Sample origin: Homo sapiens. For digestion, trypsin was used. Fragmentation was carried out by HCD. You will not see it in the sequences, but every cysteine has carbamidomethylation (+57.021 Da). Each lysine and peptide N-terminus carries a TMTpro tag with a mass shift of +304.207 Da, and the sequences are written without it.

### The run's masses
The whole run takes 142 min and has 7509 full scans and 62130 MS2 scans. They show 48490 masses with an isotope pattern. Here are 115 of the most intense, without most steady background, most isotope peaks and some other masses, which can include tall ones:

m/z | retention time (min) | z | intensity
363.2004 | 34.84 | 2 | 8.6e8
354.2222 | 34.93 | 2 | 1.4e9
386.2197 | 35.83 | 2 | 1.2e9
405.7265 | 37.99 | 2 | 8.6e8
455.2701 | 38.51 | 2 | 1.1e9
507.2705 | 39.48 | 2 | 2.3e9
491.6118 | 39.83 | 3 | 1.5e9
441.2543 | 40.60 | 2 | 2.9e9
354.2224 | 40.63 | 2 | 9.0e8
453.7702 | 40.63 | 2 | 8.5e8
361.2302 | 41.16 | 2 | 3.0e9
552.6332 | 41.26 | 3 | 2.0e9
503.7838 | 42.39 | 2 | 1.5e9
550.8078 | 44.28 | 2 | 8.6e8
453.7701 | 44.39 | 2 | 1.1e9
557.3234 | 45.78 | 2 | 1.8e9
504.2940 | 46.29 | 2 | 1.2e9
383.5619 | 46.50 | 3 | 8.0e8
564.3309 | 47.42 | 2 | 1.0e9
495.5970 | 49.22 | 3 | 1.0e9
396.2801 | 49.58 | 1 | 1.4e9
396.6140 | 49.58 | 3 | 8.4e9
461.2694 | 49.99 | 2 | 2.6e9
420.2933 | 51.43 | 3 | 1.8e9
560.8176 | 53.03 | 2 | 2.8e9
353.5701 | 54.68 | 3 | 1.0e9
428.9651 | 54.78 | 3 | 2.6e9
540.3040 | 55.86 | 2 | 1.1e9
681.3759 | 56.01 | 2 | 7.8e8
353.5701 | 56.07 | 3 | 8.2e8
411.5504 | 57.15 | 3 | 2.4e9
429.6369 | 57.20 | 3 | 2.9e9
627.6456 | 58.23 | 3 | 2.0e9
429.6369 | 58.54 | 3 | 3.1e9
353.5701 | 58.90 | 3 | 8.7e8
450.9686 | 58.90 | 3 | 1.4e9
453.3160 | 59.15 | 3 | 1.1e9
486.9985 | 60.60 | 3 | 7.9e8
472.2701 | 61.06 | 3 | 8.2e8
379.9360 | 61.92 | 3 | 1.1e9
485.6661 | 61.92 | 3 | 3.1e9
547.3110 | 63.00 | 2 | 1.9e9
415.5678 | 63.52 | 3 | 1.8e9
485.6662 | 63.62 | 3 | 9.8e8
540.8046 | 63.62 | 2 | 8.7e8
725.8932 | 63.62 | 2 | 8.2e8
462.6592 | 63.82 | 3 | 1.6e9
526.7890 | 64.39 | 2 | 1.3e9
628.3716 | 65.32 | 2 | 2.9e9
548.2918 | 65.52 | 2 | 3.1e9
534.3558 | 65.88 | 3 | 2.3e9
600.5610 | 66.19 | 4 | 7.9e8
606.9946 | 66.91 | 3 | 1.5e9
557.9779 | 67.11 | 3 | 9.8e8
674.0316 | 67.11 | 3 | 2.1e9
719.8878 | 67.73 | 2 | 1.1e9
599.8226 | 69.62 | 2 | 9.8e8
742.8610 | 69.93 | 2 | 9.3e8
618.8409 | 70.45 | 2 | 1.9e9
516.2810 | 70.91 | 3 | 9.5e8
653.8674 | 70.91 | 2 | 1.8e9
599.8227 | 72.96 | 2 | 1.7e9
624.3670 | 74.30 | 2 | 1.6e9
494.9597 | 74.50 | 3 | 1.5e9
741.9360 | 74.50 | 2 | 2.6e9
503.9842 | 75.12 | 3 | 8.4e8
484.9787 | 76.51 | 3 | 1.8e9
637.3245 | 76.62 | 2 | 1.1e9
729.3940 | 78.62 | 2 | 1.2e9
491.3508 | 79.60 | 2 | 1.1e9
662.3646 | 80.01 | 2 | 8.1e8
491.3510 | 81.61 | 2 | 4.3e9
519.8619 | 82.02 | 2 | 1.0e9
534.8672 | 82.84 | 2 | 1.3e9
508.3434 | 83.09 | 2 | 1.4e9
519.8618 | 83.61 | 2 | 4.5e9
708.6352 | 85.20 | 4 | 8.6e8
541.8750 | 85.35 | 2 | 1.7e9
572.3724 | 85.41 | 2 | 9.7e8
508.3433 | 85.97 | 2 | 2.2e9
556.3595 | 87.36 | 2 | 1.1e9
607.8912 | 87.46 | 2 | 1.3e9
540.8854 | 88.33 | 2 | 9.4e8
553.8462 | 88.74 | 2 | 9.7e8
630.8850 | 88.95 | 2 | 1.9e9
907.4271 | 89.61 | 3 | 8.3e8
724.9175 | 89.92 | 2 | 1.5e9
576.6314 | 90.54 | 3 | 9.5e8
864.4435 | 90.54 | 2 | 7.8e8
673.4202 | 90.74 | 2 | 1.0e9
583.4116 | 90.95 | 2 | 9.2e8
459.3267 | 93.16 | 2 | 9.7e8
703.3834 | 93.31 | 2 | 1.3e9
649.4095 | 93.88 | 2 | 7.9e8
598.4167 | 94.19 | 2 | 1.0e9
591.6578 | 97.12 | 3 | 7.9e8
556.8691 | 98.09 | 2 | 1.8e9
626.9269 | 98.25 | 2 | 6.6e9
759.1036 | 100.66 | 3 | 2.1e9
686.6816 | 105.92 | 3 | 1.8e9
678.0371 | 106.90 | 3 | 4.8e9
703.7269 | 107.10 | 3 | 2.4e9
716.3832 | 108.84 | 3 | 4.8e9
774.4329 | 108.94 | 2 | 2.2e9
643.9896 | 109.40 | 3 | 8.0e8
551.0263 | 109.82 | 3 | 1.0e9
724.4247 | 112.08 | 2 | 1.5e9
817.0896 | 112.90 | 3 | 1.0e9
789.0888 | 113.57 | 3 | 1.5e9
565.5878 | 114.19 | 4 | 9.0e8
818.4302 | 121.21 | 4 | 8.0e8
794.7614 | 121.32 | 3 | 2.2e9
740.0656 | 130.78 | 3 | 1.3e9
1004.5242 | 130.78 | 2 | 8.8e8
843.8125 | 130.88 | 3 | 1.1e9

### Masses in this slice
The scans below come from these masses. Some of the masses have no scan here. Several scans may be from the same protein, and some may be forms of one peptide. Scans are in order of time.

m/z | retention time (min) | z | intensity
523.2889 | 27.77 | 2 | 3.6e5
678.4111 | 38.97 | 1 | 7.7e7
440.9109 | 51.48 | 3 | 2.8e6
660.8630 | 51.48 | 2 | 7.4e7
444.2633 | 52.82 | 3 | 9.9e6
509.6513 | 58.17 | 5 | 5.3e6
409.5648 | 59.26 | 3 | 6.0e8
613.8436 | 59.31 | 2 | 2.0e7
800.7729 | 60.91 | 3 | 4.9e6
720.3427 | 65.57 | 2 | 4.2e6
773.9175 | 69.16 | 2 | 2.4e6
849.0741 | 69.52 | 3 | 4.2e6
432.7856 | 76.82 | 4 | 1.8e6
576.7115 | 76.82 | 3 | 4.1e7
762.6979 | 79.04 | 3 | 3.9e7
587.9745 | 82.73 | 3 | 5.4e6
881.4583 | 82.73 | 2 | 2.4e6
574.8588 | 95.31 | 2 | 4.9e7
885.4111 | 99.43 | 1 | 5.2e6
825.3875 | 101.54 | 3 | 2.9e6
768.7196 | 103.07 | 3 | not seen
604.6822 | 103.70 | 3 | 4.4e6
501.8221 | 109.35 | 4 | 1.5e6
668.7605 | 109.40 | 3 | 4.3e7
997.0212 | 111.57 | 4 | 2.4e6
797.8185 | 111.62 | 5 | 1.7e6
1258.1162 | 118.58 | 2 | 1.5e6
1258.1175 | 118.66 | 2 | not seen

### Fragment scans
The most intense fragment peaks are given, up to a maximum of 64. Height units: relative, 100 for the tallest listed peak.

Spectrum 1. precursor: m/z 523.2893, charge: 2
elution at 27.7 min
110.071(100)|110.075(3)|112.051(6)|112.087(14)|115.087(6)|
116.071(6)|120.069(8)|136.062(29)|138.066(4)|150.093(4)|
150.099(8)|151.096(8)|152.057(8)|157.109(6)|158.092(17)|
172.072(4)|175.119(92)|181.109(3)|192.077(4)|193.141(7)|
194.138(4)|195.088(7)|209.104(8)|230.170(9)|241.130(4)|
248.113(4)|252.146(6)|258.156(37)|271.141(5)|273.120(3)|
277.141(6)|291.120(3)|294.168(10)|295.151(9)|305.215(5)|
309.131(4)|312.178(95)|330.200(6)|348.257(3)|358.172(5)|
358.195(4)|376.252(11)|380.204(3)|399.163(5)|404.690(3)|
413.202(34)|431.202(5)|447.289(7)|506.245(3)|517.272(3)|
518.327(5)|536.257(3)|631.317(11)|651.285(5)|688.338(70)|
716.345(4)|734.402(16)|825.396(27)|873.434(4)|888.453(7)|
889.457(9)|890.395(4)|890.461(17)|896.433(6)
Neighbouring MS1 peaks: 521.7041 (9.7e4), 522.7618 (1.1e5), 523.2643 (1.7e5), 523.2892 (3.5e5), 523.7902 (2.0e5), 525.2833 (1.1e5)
Possible peptides:
1. AAATDHR: strong, 90%
Ions assigned:
y1 +R: 175.12
y2 +H: 312.18
b1 +A: 376.25
b2 +A: 447.29
b3 +A: 518.33
b5 +TD: 734.40
y1-H2O: 157.11
y1-NH3: 158.09
y2-H2O: 294.17
y2-NH3: 295.15
a1: 348.26
H immonium: 110.07
R-NH3 immonium: 112.09
intact tag: 305.22

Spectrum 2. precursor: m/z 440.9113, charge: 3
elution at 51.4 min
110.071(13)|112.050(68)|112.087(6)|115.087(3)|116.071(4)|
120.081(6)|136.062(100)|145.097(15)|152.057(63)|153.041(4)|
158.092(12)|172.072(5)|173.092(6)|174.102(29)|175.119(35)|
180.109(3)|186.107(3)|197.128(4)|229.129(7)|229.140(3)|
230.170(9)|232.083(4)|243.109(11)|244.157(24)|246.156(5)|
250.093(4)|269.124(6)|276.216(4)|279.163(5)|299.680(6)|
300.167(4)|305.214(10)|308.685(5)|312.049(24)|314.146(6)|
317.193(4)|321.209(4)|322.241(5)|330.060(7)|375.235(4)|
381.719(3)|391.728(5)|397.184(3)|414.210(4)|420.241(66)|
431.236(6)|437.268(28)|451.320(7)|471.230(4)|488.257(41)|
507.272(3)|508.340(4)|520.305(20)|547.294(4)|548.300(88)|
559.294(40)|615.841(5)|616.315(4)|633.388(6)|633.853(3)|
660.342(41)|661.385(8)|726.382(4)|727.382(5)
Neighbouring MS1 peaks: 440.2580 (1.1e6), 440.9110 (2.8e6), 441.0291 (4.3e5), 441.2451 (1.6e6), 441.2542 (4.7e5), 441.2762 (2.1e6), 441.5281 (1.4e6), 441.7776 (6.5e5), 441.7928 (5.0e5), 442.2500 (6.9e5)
Possible peptides:
1. DQITAGNAAR: very strong, 99%
Ions assigned:
y1 +R: 175.12
y2 +A: 246.16
y3 +A: 317.19
y4 +N: 431.24
y5 +G: 488.26
y6 +A: 559.29
y7 +T: 660.34
b1 +D: 420.24
b2 +Q: 548.30
b3 +I: 661.39
y1-NH3: 158.09
y2-NH3: 229.13
y3-NH3: 300.17
y4-NH3: 414.21
y5-NH3: 471.23
a2: 520.31
a3: 633.39
int(TA-CO): 145.10
int(GN): 172.07
int(TA): 173.09
int(AGN): 243.11
int(AGNA): 314.15
R-NH3 immonium: 112.09
intact tag: 305.21

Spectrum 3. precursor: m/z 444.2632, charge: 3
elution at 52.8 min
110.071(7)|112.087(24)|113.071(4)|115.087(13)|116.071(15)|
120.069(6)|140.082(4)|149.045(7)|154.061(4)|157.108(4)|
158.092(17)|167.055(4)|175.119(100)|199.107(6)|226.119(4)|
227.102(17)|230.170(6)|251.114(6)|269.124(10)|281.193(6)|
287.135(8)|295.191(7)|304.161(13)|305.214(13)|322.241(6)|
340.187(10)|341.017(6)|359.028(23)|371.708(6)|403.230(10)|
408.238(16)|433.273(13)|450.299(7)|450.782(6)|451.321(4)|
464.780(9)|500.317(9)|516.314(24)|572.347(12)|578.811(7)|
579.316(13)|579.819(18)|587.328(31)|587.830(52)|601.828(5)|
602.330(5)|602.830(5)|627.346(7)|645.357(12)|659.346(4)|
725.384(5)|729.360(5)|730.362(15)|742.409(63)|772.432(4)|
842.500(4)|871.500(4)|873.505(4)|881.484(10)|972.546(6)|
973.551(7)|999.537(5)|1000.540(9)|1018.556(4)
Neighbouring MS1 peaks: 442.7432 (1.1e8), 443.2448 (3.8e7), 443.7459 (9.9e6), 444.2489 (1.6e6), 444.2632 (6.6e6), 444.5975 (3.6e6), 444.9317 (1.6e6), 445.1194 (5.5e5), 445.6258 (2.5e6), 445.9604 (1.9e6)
Possible peptides:
1. QRPELVER: very strong, 99%
Ions assigned:
y1 +R: 175.12
y2 +E: 304.16
y3 +V: 403.23
y4 +L: 516.31
y5 +E: 645.36
y6 +P: 742.41
y6^2: 371.71
b1 +Q: 433.27
b2^2 +R: 295.19
b4^2 +PE: 408.24
b5^2 +L: 464.78
y1-H2O: 157.11
y1-NH3: 158.09
y2-NH3: 287.14
y5-H2O: 627.35
y6-NH3: 725.38
y7-NH3: 881.48
b2-NH3: 572.35
int(PE-CO): 199.11
int(PE): 227.10
int(PEL): 340.19
R-NH3 immonium: 112.09
intact tag: 305.21

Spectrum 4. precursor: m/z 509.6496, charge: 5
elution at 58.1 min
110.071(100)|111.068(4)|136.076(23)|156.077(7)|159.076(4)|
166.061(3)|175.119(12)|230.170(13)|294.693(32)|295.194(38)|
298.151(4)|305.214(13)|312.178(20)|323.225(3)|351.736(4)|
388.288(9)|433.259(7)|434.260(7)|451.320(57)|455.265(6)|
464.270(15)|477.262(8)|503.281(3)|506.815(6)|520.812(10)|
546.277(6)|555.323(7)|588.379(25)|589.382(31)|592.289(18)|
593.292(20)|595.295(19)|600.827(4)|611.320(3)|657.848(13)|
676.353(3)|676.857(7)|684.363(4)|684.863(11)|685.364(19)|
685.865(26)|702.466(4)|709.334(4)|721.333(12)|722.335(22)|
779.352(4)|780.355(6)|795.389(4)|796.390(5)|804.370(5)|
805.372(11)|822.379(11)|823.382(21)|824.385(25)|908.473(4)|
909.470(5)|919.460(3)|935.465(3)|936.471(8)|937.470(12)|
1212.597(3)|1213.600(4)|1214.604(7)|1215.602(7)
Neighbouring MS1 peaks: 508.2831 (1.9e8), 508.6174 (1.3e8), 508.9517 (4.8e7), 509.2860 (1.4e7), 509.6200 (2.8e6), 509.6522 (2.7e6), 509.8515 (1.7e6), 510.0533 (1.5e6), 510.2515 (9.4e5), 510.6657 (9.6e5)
Possible peptides:
1. RHEVTICNYEASANPADHR: strong, 90%
Ions assigned:
y1 +R: 175.12
y2 +H: 312.18
y5 +PAD: 595.30
y5^2: 298.15
y6 +N: 709.33
b5^2: 464.27
b6^2 +I: 520.81
b7^2 +C: 600.83
b8^2 +N: 657.85
b5-H2O^2: 455.27
b10-NH3^2: 795.39
H immonium: 110.07
Y immonium: 136.08
intact tag: 305.21

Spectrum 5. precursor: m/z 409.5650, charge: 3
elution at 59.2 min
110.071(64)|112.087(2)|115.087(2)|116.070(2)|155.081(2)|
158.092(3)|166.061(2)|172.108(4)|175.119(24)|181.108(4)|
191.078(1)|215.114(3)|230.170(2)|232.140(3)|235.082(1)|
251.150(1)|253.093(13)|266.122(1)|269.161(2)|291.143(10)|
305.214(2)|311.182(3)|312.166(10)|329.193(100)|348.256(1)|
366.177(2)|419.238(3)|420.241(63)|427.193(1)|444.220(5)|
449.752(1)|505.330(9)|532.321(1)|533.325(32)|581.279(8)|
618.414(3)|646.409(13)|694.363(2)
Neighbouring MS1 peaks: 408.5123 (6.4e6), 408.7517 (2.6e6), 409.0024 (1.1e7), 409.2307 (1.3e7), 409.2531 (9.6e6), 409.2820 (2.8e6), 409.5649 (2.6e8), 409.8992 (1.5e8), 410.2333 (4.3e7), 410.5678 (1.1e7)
Possible peptides:
1. DIIHDPGR: very strong, 99%
Ions assigned:
y1 +R: 175.12
y2 +G: 232.14
y3 +P: 329.19
y4 +D: 444.22
y5 +H: 581.28
y5^2: 291.14
y6 +I: 694.36
b1 +D: 420.24
b2 +I: 533.33
b3 +I: 646.41
b5^2 +HD: 449.75
y1-NH3: 158.09
y2-NH3: 215.11
y3-H2O: 311.18
y3-NH3: 312.17
y4-NH3: 427.19
a2: 505.33
a3: 618.41
int(PG): 155.08
int(IH): 251.15
int(HD): 253.09
int(IHD): 366.18
H immonium: 110.07
R-NH3 immonium: 112.09
intact tag: 305.21

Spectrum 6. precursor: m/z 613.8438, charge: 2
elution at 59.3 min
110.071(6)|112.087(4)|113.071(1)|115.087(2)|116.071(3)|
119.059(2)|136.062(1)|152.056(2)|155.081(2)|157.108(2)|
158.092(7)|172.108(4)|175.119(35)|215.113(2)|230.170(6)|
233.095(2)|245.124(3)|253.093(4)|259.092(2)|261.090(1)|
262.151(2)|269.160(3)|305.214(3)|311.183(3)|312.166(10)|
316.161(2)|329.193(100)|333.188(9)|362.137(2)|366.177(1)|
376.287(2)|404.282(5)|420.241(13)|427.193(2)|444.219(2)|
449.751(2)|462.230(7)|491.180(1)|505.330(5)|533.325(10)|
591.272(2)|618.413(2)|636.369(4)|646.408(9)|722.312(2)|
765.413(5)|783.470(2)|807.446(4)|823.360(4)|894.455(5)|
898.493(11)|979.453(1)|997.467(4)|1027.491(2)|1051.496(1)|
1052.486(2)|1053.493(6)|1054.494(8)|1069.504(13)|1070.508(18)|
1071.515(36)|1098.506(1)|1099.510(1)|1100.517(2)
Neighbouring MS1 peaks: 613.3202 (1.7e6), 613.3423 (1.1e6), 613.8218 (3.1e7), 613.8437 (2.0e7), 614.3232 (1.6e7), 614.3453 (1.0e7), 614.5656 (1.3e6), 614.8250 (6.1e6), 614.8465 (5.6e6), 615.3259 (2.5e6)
The same neutral mass as scan 5, at another charge and at about the same time. Shared peaks include that scan's b1, b2, b3, b5^2, y1, y3 and y4.
Possible peptides:
1. DIIHDPGR: very strong, 99%
Ions assigned:
y1 +R: 175.12
y3 +PG: 329.19
y4 +D: 444.22
y7 +IIH: 807.45
b1 +D: 420.24
b2 +I: 533.33
b3 +I: 646.41
b4 +H: 783.47
b5 +D: 898.49
b5^2: 449.75
y1-H2O: 157.11
y1-NH3: 158.09
y2-NH3: 215.11
y3-H2O: 311.18
y3-NH3: 312.17
y4-NH3: 427.19
a2: 505.33
a3: 618.41
int(PG): 155.08
int(HD): 253.09
int(IHD): 366.18
H immonium: 110.07
R-NH3 immonium: 112.09
intact tag: 305.21
Likely interfering peptide: VTMEEASR, charge 2, m/z 613.82; its peaks: y2 262.15, y3 333.19, y4 462.23, y5 591.27, b3 636.37, y6 722.31, b4 765.41, y7 823.36, b5 894.46

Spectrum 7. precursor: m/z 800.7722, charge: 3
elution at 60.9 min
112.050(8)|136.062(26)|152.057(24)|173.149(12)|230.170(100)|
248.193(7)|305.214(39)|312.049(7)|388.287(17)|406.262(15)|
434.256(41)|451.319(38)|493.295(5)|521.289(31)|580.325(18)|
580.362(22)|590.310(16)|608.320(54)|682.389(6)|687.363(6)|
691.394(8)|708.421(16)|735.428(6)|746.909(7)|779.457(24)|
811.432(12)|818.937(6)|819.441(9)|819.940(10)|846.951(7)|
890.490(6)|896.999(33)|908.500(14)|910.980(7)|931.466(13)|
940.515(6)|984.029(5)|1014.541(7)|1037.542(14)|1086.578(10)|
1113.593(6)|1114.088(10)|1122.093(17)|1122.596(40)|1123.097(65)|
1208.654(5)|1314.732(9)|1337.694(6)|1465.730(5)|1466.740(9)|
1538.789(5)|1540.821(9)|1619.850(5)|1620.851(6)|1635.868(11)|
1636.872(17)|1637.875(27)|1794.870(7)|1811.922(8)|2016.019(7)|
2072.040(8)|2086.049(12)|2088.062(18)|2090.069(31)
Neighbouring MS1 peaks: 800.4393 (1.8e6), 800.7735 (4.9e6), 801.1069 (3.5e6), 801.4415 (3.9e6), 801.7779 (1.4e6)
Possible peptides:
1. ESSPPEKEEAQEK: very strong, 99%
Ions assigned:
y1 +K: 451.32
y2 +E: 580.36
y3 +Q: 708.42
y4 +A: 779.46
y5 +E: 908.50
y6 +E: 1037.54
y7^2 +K: 735.43
y10^2 +PPE: 897.00
y11^2 +S: 940.52
y12^2 +S: 984.03
b1 +E: 434.26
b2 +S: 521.29
b3 +S: 608.32
b6 +PPE: 931.47
b7^2 +K: 682.39
b8^2 +E: 746.91
b9^2 +E: 811.43
b10^2 +A: 846.95
b11^2 +Q: 910.98
y3-NH3: 691.39
y5-H2O: 890.49
b3-H2O: 590.31
b4-H2O: 687.36
a1: 406.26
a2: 493.30
a3: 580.33
int(PPEKEE): 1014.54
intact tag: 305.21

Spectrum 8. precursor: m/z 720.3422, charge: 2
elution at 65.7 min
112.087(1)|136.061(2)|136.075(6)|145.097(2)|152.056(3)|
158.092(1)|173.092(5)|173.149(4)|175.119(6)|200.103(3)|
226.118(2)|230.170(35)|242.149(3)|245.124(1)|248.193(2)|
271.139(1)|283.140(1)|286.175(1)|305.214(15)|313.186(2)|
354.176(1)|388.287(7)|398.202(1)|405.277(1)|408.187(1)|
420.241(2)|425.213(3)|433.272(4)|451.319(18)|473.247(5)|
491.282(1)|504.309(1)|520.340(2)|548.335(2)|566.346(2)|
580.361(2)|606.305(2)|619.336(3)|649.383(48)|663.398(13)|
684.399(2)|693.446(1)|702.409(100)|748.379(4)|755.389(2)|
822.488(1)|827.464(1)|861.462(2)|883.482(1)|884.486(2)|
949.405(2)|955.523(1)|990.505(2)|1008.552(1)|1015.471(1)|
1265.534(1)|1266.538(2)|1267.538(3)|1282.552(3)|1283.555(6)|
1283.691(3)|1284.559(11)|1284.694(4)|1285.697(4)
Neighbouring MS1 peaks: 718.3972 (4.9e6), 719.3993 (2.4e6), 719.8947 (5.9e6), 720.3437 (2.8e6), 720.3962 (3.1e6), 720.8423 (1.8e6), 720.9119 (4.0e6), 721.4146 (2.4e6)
Possible peptides:
1. GEYTMEYSR: strong, 90%
Ions assigned:
y1 +R: 175.12
y3 +YS: 425.21
y7: 949.41
b2 +GE: 491.28
b4 +YT: 755.39
b6 +ME: 1015.47
y1-NH3: 158.09
y2-NH3: 245.12
y3-NH3: 408.19
R-NH3 immonium: 112.09
Y immonium: 136.08
intact tag: 305.21

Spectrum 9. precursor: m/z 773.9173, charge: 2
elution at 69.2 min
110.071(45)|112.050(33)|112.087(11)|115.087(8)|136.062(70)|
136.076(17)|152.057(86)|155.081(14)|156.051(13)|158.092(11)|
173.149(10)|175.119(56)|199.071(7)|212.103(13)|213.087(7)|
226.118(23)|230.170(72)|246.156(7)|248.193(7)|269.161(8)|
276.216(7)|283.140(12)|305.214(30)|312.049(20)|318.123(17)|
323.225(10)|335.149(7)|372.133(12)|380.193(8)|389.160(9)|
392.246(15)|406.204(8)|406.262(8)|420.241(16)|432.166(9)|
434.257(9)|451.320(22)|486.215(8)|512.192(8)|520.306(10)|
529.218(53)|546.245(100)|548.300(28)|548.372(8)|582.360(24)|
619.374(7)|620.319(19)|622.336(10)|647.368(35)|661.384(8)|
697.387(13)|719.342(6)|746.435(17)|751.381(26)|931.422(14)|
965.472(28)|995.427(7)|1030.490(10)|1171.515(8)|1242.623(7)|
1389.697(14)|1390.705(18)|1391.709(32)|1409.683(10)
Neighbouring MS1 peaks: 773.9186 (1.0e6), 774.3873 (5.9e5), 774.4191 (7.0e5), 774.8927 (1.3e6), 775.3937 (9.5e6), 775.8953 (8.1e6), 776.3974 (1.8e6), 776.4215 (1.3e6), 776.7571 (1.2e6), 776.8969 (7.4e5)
Possible peptides:
1. STEEVDMK: strong, 90%
Ions assigned:
y1 +K: 451.32
y2 +M: 582.36
y3 +D: 697.39
b1 +S: 392.25
b3 +TE: 622.34
b4 +E: 751.38
b6 +VD: 965.47
intact tag: 305.21

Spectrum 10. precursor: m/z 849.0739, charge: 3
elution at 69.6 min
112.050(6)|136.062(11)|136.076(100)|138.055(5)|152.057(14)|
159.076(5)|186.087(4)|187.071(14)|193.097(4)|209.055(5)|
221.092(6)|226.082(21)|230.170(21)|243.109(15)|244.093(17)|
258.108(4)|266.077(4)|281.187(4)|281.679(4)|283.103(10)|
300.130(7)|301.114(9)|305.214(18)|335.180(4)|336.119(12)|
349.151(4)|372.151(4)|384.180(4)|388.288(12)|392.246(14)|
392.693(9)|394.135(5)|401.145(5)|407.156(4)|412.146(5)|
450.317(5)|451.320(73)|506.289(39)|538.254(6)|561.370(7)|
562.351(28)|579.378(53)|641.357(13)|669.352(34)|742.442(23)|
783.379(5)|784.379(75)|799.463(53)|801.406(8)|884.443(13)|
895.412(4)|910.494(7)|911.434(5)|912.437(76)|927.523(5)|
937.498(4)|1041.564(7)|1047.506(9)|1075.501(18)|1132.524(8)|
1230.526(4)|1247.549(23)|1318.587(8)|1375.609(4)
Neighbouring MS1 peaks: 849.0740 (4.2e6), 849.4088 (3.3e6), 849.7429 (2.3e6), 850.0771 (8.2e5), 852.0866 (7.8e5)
Possible peptides:
1. SNYDQYGDAGENQGYQK: very strong, 99%
Ions assigned:
y1 +K: 451.32
y2 +Q: 579.38
y3 +Y: 742.44
y4 +G: 799.46
y5 +Q: 927.52
y6 +N: 1041.56
b1 +S: 392.25
b2 +N: 506.29
b3 +Y: 669.35
b4 +D: 784.38
b5 +Q: 912.44
b6 +Y: 1075.50
b7 +G: 1132.52
b8 +D: 1247.55
b9 +A: 1318.59
b10 +G: 1375.61
y2-H2O: 561.37
y2-NH3: 562.35
y2-NH3^2: 281.68
y5-NH3: 910.49
b5-NH3: 895.41
b8-NH3: 1230.53
a3: 641.36
a5: 884.44
a6: 1047.51
int(DA-CO): 159.08
int(QG): 186.09
int(DA): 187.07
int(YG-CO): 193.10
int(YG): 221.09
int(NQ): 243.11
int(DQ): 244.09
int(AGE): 258.11
int(GEN-H2O): 283.10
int(NQG): 300.13
int(GEN): 301.11
int(YGD): 336.12
int(QYG): 349.15
int(ENQ): 372.15
int(YDQ): 407.16
Y immonium: 136.08
intact tag: 305.21

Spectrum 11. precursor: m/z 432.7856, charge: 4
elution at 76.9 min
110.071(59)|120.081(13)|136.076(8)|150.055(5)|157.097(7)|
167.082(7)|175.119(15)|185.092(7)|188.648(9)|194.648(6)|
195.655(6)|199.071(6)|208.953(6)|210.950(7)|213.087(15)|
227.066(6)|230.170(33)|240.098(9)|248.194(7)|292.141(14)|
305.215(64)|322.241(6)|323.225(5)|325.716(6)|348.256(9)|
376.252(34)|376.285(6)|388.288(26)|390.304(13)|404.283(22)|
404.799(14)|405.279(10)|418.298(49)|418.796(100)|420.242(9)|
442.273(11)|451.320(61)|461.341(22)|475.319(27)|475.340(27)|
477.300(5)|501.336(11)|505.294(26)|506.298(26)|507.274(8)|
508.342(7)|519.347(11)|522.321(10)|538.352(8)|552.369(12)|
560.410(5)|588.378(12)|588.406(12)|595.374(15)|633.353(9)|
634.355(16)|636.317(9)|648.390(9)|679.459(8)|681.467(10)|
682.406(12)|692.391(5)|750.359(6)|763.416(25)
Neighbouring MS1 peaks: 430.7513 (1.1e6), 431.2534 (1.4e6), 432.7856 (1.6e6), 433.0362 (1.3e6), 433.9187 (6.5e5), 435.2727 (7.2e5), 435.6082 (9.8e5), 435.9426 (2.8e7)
Possible peptides:
1. VKLPSGSK: very strong, 99%
Ions assigned:
y1 +K: 451.32
y2 +S: 538.35
y3 +G: 595.37
y4 +S: 682.41
b1 +V: 404.28
b2^2 +K: 418.80
b3^2 +L: 475.34
a1: 376.29
intact tag: 305.22

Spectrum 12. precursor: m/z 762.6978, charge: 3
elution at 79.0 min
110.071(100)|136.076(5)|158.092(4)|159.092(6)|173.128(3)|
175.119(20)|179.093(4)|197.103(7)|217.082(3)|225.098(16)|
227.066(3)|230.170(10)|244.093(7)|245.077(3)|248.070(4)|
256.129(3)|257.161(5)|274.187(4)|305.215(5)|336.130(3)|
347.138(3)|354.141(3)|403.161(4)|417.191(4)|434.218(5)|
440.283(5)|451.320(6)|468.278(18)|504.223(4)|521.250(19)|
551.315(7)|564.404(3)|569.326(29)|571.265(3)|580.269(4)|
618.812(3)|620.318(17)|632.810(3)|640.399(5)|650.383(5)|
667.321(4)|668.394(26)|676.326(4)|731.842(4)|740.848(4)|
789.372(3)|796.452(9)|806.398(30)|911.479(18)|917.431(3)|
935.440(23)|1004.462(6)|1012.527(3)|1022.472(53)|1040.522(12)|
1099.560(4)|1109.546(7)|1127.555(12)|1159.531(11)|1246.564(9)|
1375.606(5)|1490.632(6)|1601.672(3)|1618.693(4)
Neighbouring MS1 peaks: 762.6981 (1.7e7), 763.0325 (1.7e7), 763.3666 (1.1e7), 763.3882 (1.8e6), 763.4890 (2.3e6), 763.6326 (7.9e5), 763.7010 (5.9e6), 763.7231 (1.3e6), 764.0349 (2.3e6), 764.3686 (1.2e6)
Possible peptides:
1. YTVQDESHSEWVSCVR: very strong, 99%
Ions assigned:
y1 +R: 175.12
y2 +V: 274.19
y3 +C: 434.22
y4 +S: 521.25
y5 +V: 620.32
y6 +W: 806.40
y7 +E: 935.44
y8 +S: 1022.47
y9 +H: 1159.53
y9^2: 580.27
y10 +S: 1246.56
y11 +E: 1375.61
y12 +D: 1490.63
y13 +Q: 1618.69
b1 +Y: 468.28
b2 +T: 569.33
b3 +V: 668.39
b4 +Q: 796.45
b5 +D: 911.48
b6 +E: 1040.52
b7 +S: 1127.56
b8^2 +H: 632.81
b9^2 +S: 676.33
b10^2 +E: 740.85
y1-NH3: 158.09
y2-NH3: 257.16
y3-NH3: 417.19
y4-NH3: 504.22
y6-NH3: 789.37
y7-H2O: 917.43
y8-H2O: 1004.46
y9-H2O^2: 571.27
y13-NH3: 1601.67
b2-H2O: 551.32
b3-H2O: 650.38
b7-H2O: 1109.55
b9-H2O^2: 667.32
b10-H2O^2: 731.84
a1: 440.28
a3: 640.40
a6: 1012.53
a7: 1099.56
int(SH-CO): 197.10
int(ES): 217.08
int(SH): 225.10
int(DE-H2O): 227.07
int(QD): 244.09
int(DE): 245.08
int(SC): 248.07
int(ESH-H2O): 336.13
int(VSC): 347.14
int(ESH): 354.14
int(SEW): 403.16
H immonium: 110.07
Y immonium: 136.08
W immonium: 159.09
intact tag: 305.22

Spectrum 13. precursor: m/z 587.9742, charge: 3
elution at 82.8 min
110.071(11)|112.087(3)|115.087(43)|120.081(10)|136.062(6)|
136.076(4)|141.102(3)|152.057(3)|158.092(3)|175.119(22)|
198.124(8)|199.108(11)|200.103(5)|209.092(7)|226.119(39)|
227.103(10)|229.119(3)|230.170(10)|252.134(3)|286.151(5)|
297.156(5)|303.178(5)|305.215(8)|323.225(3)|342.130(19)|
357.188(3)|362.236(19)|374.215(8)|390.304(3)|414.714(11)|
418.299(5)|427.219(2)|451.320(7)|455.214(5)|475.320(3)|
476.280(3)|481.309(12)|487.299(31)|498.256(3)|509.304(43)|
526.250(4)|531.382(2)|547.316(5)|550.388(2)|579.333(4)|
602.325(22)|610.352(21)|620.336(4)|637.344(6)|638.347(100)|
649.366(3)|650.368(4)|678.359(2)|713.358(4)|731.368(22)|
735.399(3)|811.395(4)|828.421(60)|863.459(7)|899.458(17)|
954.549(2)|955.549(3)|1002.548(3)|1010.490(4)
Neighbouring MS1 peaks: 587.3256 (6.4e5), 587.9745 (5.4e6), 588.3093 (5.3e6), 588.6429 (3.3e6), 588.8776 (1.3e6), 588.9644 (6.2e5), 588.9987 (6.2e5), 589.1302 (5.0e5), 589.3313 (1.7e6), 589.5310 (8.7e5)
Possible peptides:
1. GFEPQAPEDLAQR: very strong, 99%
Ions assigned:
y1 +R: 175.12
y2 +Q: 303.18
y3 +A: 374.22
y4 +L: 487.30
y5 +D: 602.33
y6 +E: 731.37
y7 +P: 828.42
y7^2: 414.71
y8 +A: 899.46
b1 +G: 362.24
b2 +F: 509.30
b3 +E: 638.35
b4 +P: 735.40
b5 +Q: 863.46
y1-NH3: 158.09
y2-NH3: 286.15
y3-NH3: 357.19
y6-H2O: 713.36
y7-NH3: 811.40
y9-NH3: 1010.49
b3-H2O: 620.34
a2: 481.31
a3: 610.35
int(PQ-CO): 198.12
int(EP-CO): 199.11
int(QA): 200.10
int(EP-H2O): 209.09
int(PQ): 226.12
int(EP): 227.10
int(DL): 229.12
int(PQA): 297.16
int(PED): 342.13
int(PEDL): 455.21
int(PEDLA): 526.25
R-NH3 immonium: 112.09
F immonium: 120.08
intact tag: 305.22

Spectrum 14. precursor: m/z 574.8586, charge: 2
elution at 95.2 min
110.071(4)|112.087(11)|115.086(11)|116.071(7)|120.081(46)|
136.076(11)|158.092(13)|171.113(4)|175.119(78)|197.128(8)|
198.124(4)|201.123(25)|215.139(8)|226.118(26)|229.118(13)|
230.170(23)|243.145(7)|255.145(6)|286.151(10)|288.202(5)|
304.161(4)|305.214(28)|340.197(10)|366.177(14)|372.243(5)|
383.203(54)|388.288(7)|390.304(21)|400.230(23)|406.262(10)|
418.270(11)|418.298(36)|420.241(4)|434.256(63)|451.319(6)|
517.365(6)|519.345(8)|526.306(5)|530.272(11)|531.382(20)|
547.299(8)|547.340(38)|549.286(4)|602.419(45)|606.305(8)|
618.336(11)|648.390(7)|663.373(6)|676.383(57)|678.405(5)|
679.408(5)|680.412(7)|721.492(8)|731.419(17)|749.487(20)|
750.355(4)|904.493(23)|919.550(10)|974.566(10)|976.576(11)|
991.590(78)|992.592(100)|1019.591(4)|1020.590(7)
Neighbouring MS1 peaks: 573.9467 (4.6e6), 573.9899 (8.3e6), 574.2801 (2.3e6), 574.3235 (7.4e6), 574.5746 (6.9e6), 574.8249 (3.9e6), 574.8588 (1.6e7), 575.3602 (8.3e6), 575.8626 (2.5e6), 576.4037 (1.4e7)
Possible peptides:
1. ILAFPQR: strong, 95%
Ions assigned:
y1 +R: 175.12
y3 +PQ: 400.23
y4 +F: 547.30
y5 +A: 618.34
y6 +L: 731.42
b1 +I: 418.30
b2 +L: 531.38
b3 +A: 602.42
b4 +F: 749.49
y1-NH3: 158.09
y2-NH3: 286.15
y3-NH3: 383.20
y4-NH3: 530.27
a1: 390.30
a4: 721.49
R-NH3 immonium: 112.09
F immonium: 120.08
intact tag: 305.21

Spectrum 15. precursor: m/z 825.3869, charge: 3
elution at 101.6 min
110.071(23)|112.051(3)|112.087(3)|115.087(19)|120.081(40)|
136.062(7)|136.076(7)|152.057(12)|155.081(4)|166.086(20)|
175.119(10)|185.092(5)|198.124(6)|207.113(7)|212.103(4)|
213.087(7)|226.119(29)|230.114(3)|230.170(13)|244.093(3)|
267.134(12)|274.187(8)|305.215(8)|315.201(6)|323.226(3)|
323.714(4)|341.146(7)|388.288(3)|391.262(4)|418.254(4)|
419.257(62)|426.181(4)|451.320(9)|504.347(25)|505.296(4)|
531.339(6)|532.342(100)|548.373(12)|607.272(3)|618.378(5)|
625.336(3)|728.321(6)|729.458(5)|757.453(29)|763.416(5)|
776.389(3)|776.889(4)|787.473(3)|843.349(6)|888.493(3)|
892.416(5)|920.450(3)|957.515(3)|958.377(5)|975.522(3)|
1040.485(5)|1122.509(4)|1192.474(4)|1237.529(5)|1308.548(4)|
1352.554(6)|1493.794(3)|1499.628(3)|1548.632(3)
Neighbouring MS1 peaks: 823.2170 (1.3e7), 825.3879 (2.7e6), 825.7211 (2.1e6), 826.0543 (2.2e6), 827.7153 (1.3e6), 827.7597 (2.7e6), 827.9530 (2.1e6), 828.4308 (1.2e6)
Possible peptides:
1. NIPQMSFDDTEREPDQTF: very strong, 99%
Ions assigned:
y1 +F: 166.09
y2 +T: 267.13
y5 +PDQ: 607.27
y7 +RE: 892.42
y9 +TE: 1122.51
y10 +D: 1237.53
y11 +D: 1352.55
y12 +F: 1499.63
b1 +N: 419.26
b2 +I: 532.34
b4 +PQ: 757.45
b5 +M: 888.49
b6 +S: 975.52
b15^2: 1040.49
b6-H2O: 957.52
a1: 391.26
a2: 504.35
a4: 729.46
int(PD-CO): 185.09
int(PQ-CO): 198.12
int(QT-H2O): 212.10
int(PD): 213.09
int(PQ): 226.12
int(QT): 230.11
int(DQ): 244.09
int(PDQ): 341.15
R-NH3 immonium: 112.09
F immonium: 120.08
intact tag: 305.22

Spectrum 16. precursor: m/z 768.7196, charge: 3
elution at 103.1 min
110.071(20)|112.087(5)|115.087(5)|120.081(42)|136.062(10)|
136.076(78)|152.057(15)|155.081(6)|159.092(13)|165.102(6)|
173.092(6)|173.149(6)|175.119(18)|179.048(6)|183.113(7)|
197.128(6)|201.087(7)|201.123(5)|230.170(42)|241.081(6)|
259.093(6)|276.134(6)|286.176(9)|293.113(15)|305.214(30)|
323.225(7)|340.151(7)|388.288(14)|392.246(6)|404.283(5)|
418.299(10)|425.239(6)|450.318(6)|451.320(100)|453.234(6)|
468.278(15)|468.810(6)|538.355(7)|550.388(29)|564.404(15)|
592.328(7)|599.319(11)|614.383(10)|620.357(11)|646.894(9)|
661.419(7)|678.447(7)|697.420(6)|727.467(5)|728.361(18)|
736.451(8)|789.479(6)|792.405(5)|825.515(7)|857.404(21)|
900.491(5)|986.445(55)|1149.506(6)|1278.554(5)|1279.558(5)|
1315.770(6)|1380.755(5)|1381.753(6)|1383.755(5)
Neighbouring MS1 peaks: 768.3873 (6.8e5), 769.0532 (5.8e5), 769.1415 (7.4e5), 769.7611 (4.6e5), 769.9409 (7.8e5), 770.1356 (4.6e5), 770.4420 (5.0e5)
Possible peptides:
1. YMEEEYEAEFQVK as its M+1 isotope: very strong, 99%
Ions assigned:
y1 +K: 451.32
y2 +V: 550.39
y3 +Q: 678.45
y4 +F: 825.52
b1 +Y: 468.28
b2 +M: 599.32
b3 +E: 728.36
b4 +E: 857.40
b5 +E: 986.45
b6 +Y: 1149.51
b7 +E: 1278.55
y3-NH3: 661.42
int(EA-CO): 173.09
int(EA): 201.09
int(EE-H2O): 241.08
int(EE): 259.09
int(FQ): 276.13
int(EY): 293.11
F immonium: 120.08
Y immonium: 136.08
intact tag: 305.21
b7 13C: 1279.56

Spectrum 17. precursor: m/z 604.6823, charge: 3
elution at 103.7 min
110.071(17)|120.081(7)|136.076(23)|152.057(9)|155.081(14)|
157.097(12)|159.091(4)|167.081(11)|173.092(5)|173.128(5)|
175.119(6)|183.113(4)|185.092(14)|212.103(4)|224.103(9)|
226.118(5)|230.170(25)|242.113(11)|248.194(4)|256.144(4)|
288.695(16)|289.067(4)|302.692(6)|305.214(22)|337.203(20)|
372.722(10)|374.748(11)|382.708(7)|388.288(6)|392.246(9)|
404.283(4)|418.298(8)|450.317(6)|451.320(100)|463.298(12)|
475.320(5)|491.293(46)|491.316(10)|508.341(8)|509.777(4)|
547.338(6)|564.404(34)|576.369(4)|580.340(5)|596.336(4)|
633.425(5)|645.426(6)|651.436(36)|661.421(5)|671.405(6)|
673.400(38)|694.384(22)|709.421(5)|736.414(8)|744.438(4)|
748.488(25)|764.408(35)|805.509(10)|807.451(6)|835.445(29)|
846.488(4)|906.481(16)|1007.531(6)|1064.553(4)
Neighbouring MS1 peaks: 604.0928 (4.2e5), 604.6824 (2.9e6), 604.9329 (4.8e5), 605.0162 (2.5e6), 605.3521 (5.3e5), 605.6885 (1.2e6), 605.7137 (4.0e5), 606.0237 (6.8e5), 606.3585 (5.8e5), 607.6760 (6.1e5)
Possible peptides:
1. WLCAATGPSIK: very strong, 99%
Ions assigned:
y1 +K: 451.32
y2 +I: 564.40
y3 +S: 651.44
y4 +P: 748.49
y4^2: 374.75
y5 +G: 805.51
b1 +W: 491.29
b3 +LC: 764.41
b4 +A: 835.45
b5 +A: 906.48
b6 +T: 1007.53
b7 +G: 1064.55
y3-H2O: 633.43
a1: 463.30
a3: 736.41
a4: 807.45
int(GP): 155.08
int(PS-CO): 157.10
int(PS-H2O): 167.08
int(AT): 173.09
int(PS): 185.09
int(GPS-H2O): 224.10
int(GPS): 242.11
W immonium: 159.09
intact tag: 305.21

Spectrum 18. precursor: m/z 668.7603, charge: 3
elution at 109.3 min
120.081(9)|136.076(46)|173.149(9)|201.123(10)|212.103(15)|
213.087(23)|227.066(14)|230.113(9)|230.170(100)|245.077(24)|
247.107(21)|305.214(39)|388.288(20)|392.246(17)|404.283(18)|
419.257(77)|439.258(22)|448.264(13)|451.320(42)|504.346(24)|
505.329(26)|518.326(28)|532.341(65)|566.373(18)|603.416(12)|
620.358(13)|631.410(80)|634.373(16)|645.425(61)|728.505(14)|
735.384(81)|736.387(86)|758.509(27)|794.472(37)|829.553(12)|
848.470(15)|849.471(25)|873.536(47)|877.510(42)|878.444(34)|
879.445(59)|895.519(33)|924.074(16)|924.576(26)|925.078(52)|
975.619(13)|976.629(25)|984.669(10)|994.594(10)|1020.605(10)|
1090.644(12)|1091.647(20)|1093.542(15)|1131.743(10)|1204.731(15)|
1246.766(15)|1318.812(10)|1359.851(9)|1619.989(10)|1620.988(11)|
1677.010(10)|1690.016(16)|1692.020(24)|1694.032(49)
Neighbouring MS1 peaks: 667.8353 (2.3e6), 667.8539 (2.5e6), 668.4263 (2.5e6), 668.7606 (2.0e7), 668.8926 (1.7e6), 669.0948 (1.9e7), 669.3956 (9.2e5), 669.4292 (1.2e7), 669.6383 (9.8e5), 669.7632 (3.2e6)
Possible peptides:
1. NILIDFTKK: very strong, 99%
Ions assigned:
y1 +K: 451.32
y3 +TK: 984.67
y4 +F: 1131.74
y4^2: 566.37
y5 +D: 1246.77
y6 +I: 1359.85
b1 +N: 419.26
b2 +I: 532.34
b3 +L: 645.43
b4 +I: 758.51
b5 +D: 873.54
b6 +F: 1020.61
a2: 504.35
F immonium: 120.08
intact tag: 305.21

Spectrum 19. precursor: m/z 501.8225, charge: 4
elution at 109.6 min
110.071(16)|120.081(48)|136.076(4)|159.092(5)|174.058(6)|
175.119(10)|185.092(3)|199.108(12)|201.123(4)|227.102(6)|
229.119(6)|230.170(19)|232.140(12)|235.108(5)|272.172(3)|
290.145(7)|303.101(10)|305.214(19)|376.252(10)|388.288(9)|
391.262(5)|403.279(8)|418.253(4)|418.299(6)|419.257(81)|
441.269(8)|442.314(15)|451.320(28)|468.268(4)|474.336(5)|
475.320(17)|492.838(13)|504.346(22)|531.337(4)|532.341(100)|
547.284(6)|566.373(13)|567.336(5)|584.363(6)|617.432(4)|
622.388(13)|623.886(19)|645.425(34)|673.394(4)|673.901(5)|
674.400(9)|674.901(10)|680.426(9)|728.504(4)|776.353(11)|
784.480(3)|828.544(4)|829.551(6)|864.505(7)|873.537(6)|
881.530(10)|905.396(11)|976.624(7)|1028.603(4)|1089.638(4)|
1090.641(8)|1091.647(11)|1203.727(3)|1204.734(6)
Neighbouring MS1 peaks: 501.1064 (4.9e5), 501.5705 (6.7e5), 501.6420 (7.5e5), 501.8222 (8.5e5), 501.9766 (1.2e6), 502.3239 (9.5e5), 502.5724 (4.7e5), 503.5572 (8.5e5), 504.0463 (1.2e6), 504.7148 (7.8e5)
The same neutral mass as scan 18, in a different charge state and at about the same time. The peaks in common include scan 18's b1, b2, b3, b5, y1 and y4^2.
Possible peptides:
1. NILIDFTKK: very strong, 99%
Ions assigned:
y1 +K: 451.32
y2^2 +K: 442.31
y3^2 +T: 492.84
y4^2 +F: 566.37
y5^2 +D: 623.89
y6^2 +I: 680.43
b1 +N: 419.26
b2 +I: 532.34
b3 +L: 645.43
b5 +ID: 873.54
a1: 391.26
a2: 504.35
a3: 617.43
int(ID-CO): 201.12
int(ID): 229.12
F immonium: 120.08
intact tag: 305.21

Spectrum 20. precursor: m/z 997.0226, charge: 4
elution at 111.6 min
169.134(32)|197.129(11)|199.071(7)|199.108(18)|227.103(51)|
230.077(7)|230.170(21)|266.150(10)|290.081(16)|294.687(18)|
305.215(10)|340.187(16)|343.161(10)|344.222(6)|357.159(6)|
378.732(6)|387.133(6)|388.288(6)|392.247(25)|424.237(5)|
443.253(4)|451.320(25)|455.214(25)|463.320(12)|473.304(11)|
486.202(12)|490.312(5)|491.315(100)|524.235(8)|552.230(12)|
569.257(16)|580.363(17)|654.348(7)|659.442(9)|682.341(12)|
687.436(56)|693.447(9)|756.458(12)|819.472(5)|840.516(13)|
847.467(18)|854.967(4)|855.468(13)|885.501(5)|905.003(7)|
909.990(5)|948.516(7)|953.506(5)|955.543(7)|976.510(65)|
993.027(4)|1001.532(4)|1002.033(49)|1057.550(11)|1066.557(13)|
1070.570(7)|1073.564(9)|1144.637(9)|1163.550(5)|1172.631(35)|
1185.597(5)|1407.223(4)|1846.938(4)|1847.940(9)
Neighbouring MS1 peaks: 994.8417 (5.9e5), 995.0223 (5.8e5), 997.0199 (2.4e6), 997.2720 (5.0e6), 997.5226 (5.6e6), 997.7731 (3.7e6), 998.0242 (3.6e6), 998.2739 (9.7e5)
Possible peptides:
1. SVPVCEPVPEIDNIEPSSNKDDDFLEK: very strong, 99%
Ions assigned:
y1 +K: 451.32
y2 +E: 580.36
y3 +L: 693.45
y4 +F: 840.52
y5 +D: 955.54
y6 +D: 1070.57
y7 +D: 1185.60
y10^2 +SNK: 909.99
y11^2 +S: 953.51
y12^2 +P: 1002.03
y13^2 +E: 1066.56
y19^2: 1407.22
b1 +S: 392.25
b2 +V: 491.32
b4 +PV: 687.44
b5 +C: 847.47
b6 +E: 976.51
b7 +P: 1073.56
b8 +V: 1172.63
y12-H2O^2: 993.03
y13-H2O^2: 1057.55
b2-H2O: 473.30
a2: 463.32
a4: 659.44
a5: 819.47
a6: 948.52
a8: 1144.64
int(VP-CO): 169.13
int(VP): 197.13
int(EP-CO): 199.11
int(EP): 227.10
int(DN): 230.08
int(CE): 290.08
int(PEI): 340.19
int(IDN): 343.16
int(PVC): 357.16
int(CEP): 387.13
int(PEID): 455.21
int(PVCE): 486.20
int(PEIDN): 569.26
int(PEIDNI): 682.34
intact tag: 305.22

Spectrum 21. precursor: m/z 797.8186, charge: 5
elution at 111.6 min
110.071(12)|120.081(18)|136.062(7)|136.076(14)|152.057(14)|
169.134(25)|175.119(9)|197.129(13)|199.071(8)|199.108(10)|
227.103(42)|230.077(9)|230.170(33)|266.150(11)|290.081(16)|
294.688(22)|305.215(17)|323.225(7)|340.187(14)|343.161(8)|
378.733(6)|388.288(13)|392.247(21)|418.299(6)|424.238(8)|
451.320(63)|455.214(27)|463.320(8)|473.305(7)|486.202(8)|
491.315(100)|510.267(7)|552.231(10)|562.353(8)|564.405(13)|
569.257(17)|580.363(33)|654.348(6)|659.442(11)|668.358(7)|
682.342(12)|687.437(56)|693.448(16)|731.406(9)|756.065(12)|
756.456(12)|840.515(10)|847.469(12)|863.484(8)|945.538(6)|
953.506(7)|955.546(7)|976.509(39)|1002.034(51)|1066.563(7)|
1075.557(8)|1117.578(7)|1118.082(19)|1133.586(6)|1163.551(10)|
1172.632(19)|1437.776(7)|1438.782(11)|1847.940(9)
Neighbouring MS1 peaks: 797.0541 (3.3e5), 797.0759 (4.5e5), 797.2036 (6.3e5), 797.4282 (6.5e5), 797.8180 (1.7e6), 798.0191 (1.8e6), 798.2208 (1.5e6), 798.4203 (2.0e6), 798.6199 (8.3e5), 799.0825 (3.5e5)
The same neutral mass as scan 20, in a different charge state and at about the same time. Recurring here: scan 20's y1, y2, y3, y4, y5, y11^2, y12^2 and y13^2.
Possible peptides:
1. SVPVCEPVPEIDNIEPSSNKDDDFLEK: very strong, 99%
Ions assigned:
y1 +K: 451.32
y2 +E: 580.36
y3 +L: 693.45
y4 +F: 840.52
y5 +D: 955.55
y11^2: 953.51
y12^2 +P: 1002.03
y12^3: 668.36
y13^2 +E: 1066.56
b1 +S: 392.25
b2 +V: 491.32
b4 +PV: 687.44
b5 +C: 847.47
b6 +E: 976.51
b8 +PV: 1172.63
y2-H2O: 562.35
b2-H2O: 473.31
a2: 463.32
a4: 659.44
int(VP-CO): 169.13
int(VP): 197.13
int(EP-CO): 199.11
int(EP): 227.10
int(DN): 230.08
int(CE): 290.08
int(PEI): 340.19
int(IDN): 343.16
int(PEID): 455.21
int(PVCE): 486.20
int(PEIDN): 569.26
int(PEIDNI): 682.34
F immonium: 120.08
intact tag: 305.22

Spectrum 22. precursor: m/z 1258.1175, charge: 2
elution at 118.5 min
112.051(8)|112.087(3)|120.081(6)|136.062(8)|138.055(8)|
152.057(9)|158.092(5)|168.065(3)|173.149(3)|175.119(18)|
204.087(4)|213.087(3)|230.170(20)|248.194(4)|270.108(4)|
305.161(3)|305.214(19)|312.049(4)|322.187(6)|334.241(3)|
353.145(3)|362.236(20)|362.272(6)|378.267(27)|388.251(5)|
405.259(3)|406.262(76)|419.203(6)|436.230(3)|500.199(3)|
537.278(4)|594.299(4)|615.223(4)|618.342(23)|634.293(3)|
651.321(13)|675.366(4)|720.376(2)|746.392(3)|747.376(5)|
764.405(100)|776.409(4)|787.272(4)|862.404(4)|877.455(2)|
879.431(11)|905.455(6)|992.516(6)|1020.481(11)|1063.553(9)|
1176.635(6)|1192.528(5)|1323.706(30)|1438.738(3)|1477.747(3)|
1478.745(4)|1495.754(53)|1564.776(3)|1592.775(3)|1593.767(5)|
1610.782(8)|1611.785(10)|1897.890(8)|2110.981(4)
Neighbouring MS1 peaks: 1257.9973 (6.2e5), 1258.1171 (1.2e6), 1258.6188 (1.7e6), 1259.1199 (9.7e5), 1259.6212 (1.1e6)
Possible peptides:
1. TPDGTEN[+0.9840]GDFLALDLGGTNFR: very strong, 99%
Ions assigned:
y1 +R: 175.12
y2 +F: 322.19
y3 +N: 436.23
y4 +T: 537.28
y5 +G: 594.30
y6 +G: 651.32
y7 +L: 764.41
y8 +D: 879.43
y9 +L: 992.52
y10 +A: 1063.55
y11 +L: 1176.64
y12 +F: 1323.71
y13 +D: 1438.74
y14 +G: 1495.75
y15 +N[+0.9840]: 1610.78
y18 +GTE: 1897.89
b1 +T: 406.26
b3 +PD: 618.34
b4 +G: 675.37
b5 +T: 776.41
b6 +E: 905.46
b7 +N[+0.9840]: 1020.48
b9 +GD: 1192.53
y1-NH3: 158.09
y2-NH3: 305.16
y3-NH3: 419.20
y6-NH3: 634.29
y7-H2O: 746.39
y7-NH3: 747.38
y8-NH3: 862.40
y14-H2O: 1477.75
y15-H2O: 1592.78
y15-NH3: 1593.77
a1: 378.27
a6: 877.46
int(PD): 213.09
int(PDG): 270.11
int(PDGTE): 500.20
int(PDGTEN[+0.9840]): 615.22
R-NH3 immonium: 112.09
F immonium: 120.08
intact tag: 305.21
y14-H2O 13C: 1478.75
y15 13C: 1611.79

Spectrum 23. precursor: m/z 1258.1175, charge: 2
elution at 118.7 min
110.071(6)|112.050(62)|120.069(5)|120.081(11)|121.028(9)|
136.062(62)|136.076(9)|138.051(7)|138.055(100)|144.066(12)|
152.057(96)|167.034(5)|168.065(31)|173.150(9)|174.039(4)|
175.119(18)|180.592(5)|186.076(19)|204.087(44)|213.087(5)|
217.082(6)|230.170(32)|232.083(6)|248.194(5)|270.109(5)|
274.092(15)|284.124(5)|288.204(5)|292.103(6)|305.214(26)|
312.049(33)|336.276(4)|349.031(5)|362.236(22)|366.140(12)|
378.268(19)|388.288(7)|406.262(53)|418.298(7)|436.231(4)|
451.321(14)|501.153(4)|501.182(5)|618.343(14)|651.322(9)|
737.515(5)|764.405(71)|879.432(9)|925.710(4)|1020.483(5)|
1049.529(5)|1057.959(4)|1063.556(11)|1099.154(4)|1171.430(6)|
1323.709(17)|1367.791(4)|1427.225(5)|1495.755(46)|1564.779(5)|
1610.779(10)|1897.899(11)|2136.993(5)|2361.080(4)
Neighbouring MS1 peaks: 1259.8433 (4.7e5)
The same precursor as scan 22 and at about the same time. The peaks in common include scan 22's y6, y7, y8, y10, y12, y14, y15 and y18.
Possible peptides:
1. TPDGTEN[+0.9840]GDFLALDLGGTNFR: very strong, 99%
Ions assigned:
y1 +R: 175.12
y3 +NF: 436.23
y6 +GGT: 651.32
y7 +L: 764.41
y8 +D: 879.43
y10 +AL: 1063.56
y12 +FL: 1323.71
y14 +GD: 1495.76
y15 +N[+0.9840]: 1610.78
y18 +GTE: 1897.90
b1 +T: 406.26
b3 +PD: 618.34
b7: 1020.48
a1: 378.27
int(PDG): 270.11
F immonium: 120.08
intact tag: 305.21

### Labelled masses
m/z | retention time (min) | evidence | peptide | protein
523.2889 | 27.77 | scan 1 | AAATDHR | GFM1
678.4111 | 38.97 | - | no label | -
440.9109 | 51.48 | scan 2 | DQITAGNAAR | PAICS
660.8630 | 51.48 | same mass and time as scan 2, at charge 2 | DQITAGNAAR | PAICS
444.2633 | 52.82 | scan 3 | QRPELVER | ABHD11
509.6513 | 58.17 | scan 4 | RHEVTICNYEASANPADHR | PITHD1
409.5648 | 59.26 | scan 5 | DIIHDPGR | RPL8
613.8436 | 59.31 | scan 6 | DIIHDPGR | RPL8
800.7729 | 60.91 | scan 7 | ESSPPEKEEAQEK | DNAJC16
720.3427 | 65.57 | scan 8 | GEYTMEYSR | GFM1
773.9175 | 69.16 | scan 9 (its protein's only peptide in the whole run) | STEEVDMK | USP16 (rests on one peptide)
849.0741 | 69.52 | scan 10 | SNYDQYGDAGENQGYQK | DNAJC16
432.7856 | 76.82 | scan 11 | VKLPSGSK | RPL8
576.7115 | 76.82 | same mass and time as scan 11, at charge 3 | VKLPSGSK | RPL8
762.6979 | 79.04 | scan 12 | YTVQDESHSEWVSCVR | RACK1
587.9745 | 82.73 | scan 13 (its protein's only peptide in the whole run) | GFEPQAPEDLAQR | POLR2M (rests on one peptide)
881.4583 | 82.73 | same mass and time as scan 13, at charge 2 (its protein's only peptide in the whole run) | GFEPQAPEDLAQR | POLR2M (rests on one peptide)
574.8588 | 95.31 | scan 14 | ILAFPQR | ABHD11
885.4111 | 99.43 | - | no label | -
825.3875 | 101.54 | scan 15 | NIPQMSFDDTEREPDQTF | PITHD1
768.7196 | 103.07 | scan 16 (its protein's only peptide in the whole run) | YMEEEYEAEFQVK as its M+1 isotope | ATF7IP (rests on one peptide)
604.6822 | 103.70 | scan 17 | WLCAATGPSIK | RACK1
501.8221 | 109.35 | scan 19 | NILIDFTKK | HK1
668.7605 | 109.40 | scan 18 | NILIDFTKK | HK1
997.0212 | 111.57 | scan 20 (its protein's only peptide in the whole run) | SVPVCEPVPEIDNIEPSSNKDDDFLEK | ATF7IP (rests on one peptide)
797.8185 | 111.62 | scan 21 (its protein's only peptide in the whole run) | SVPVCEPVPEIDNIEPSSNKDDDFLEK | ATF7IP (rests on one peptide)
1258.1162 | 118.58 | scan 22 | TPDGTEN[+0.9840]GDFLALDLGGTNFR | HK1
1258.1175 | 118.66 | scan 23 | TPDGTEN[+0.9840]GDFLALDLGGTNFR | HK1

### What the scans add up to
- Scans 1 and 8: 2 peptides of Elongation factor G, mitochondrial (GFM1, Q96RP9). These scans cover residues 244-250 and 711-719 of its 751 residues.
- Scans 3 and 14: 2 peptides of sn-1-specific diacylglycerol lipase ABHD11 (ABHD11, Q8NFV4). These scans cover residues 144-151 and 237-243 of its 306 residues.
- Scans 4 and 15: 2 peptides of PITH domain-containing protein 1 (PITHD1, Q9GZP4). These scans cover residues 110-127 and 181-199 of its 211 residues.
- Scans 5, 6 and 11: 2 peptides of Large ribosomal subunit protein uL2 (RPL8, P62917). These scans cover residues 47-54 and 148-155 of its 257 residues.
- Scans 7 and 10: 2 peptides of DnaJ homolog subfamily C member 16 (DNAJC16, Q9Y2G8). These scans cover residues 87-103 and 567-579 of its 782 residues.
- Scans 12 and 17: 2 peptides of Small ribosomal subunit protein RACK1 (RACK1, P63244). These scans cover residues 140-155 and 247-257 of its 317 residues.
- Scans 16, 20 and 21: 2 peptides of Activating transcription factor 7-interacting protein 1 (ATF7IP, Q6VMQ6). These scans cover residues 293-319 and 572-584 of its 1270 residues.
- Scans 18, 19, 22 and 23: 2 peptides of Hexokinase-1 (HK1, P19367). These scans cover residues 519-539 and 756-764 of its 917 residues.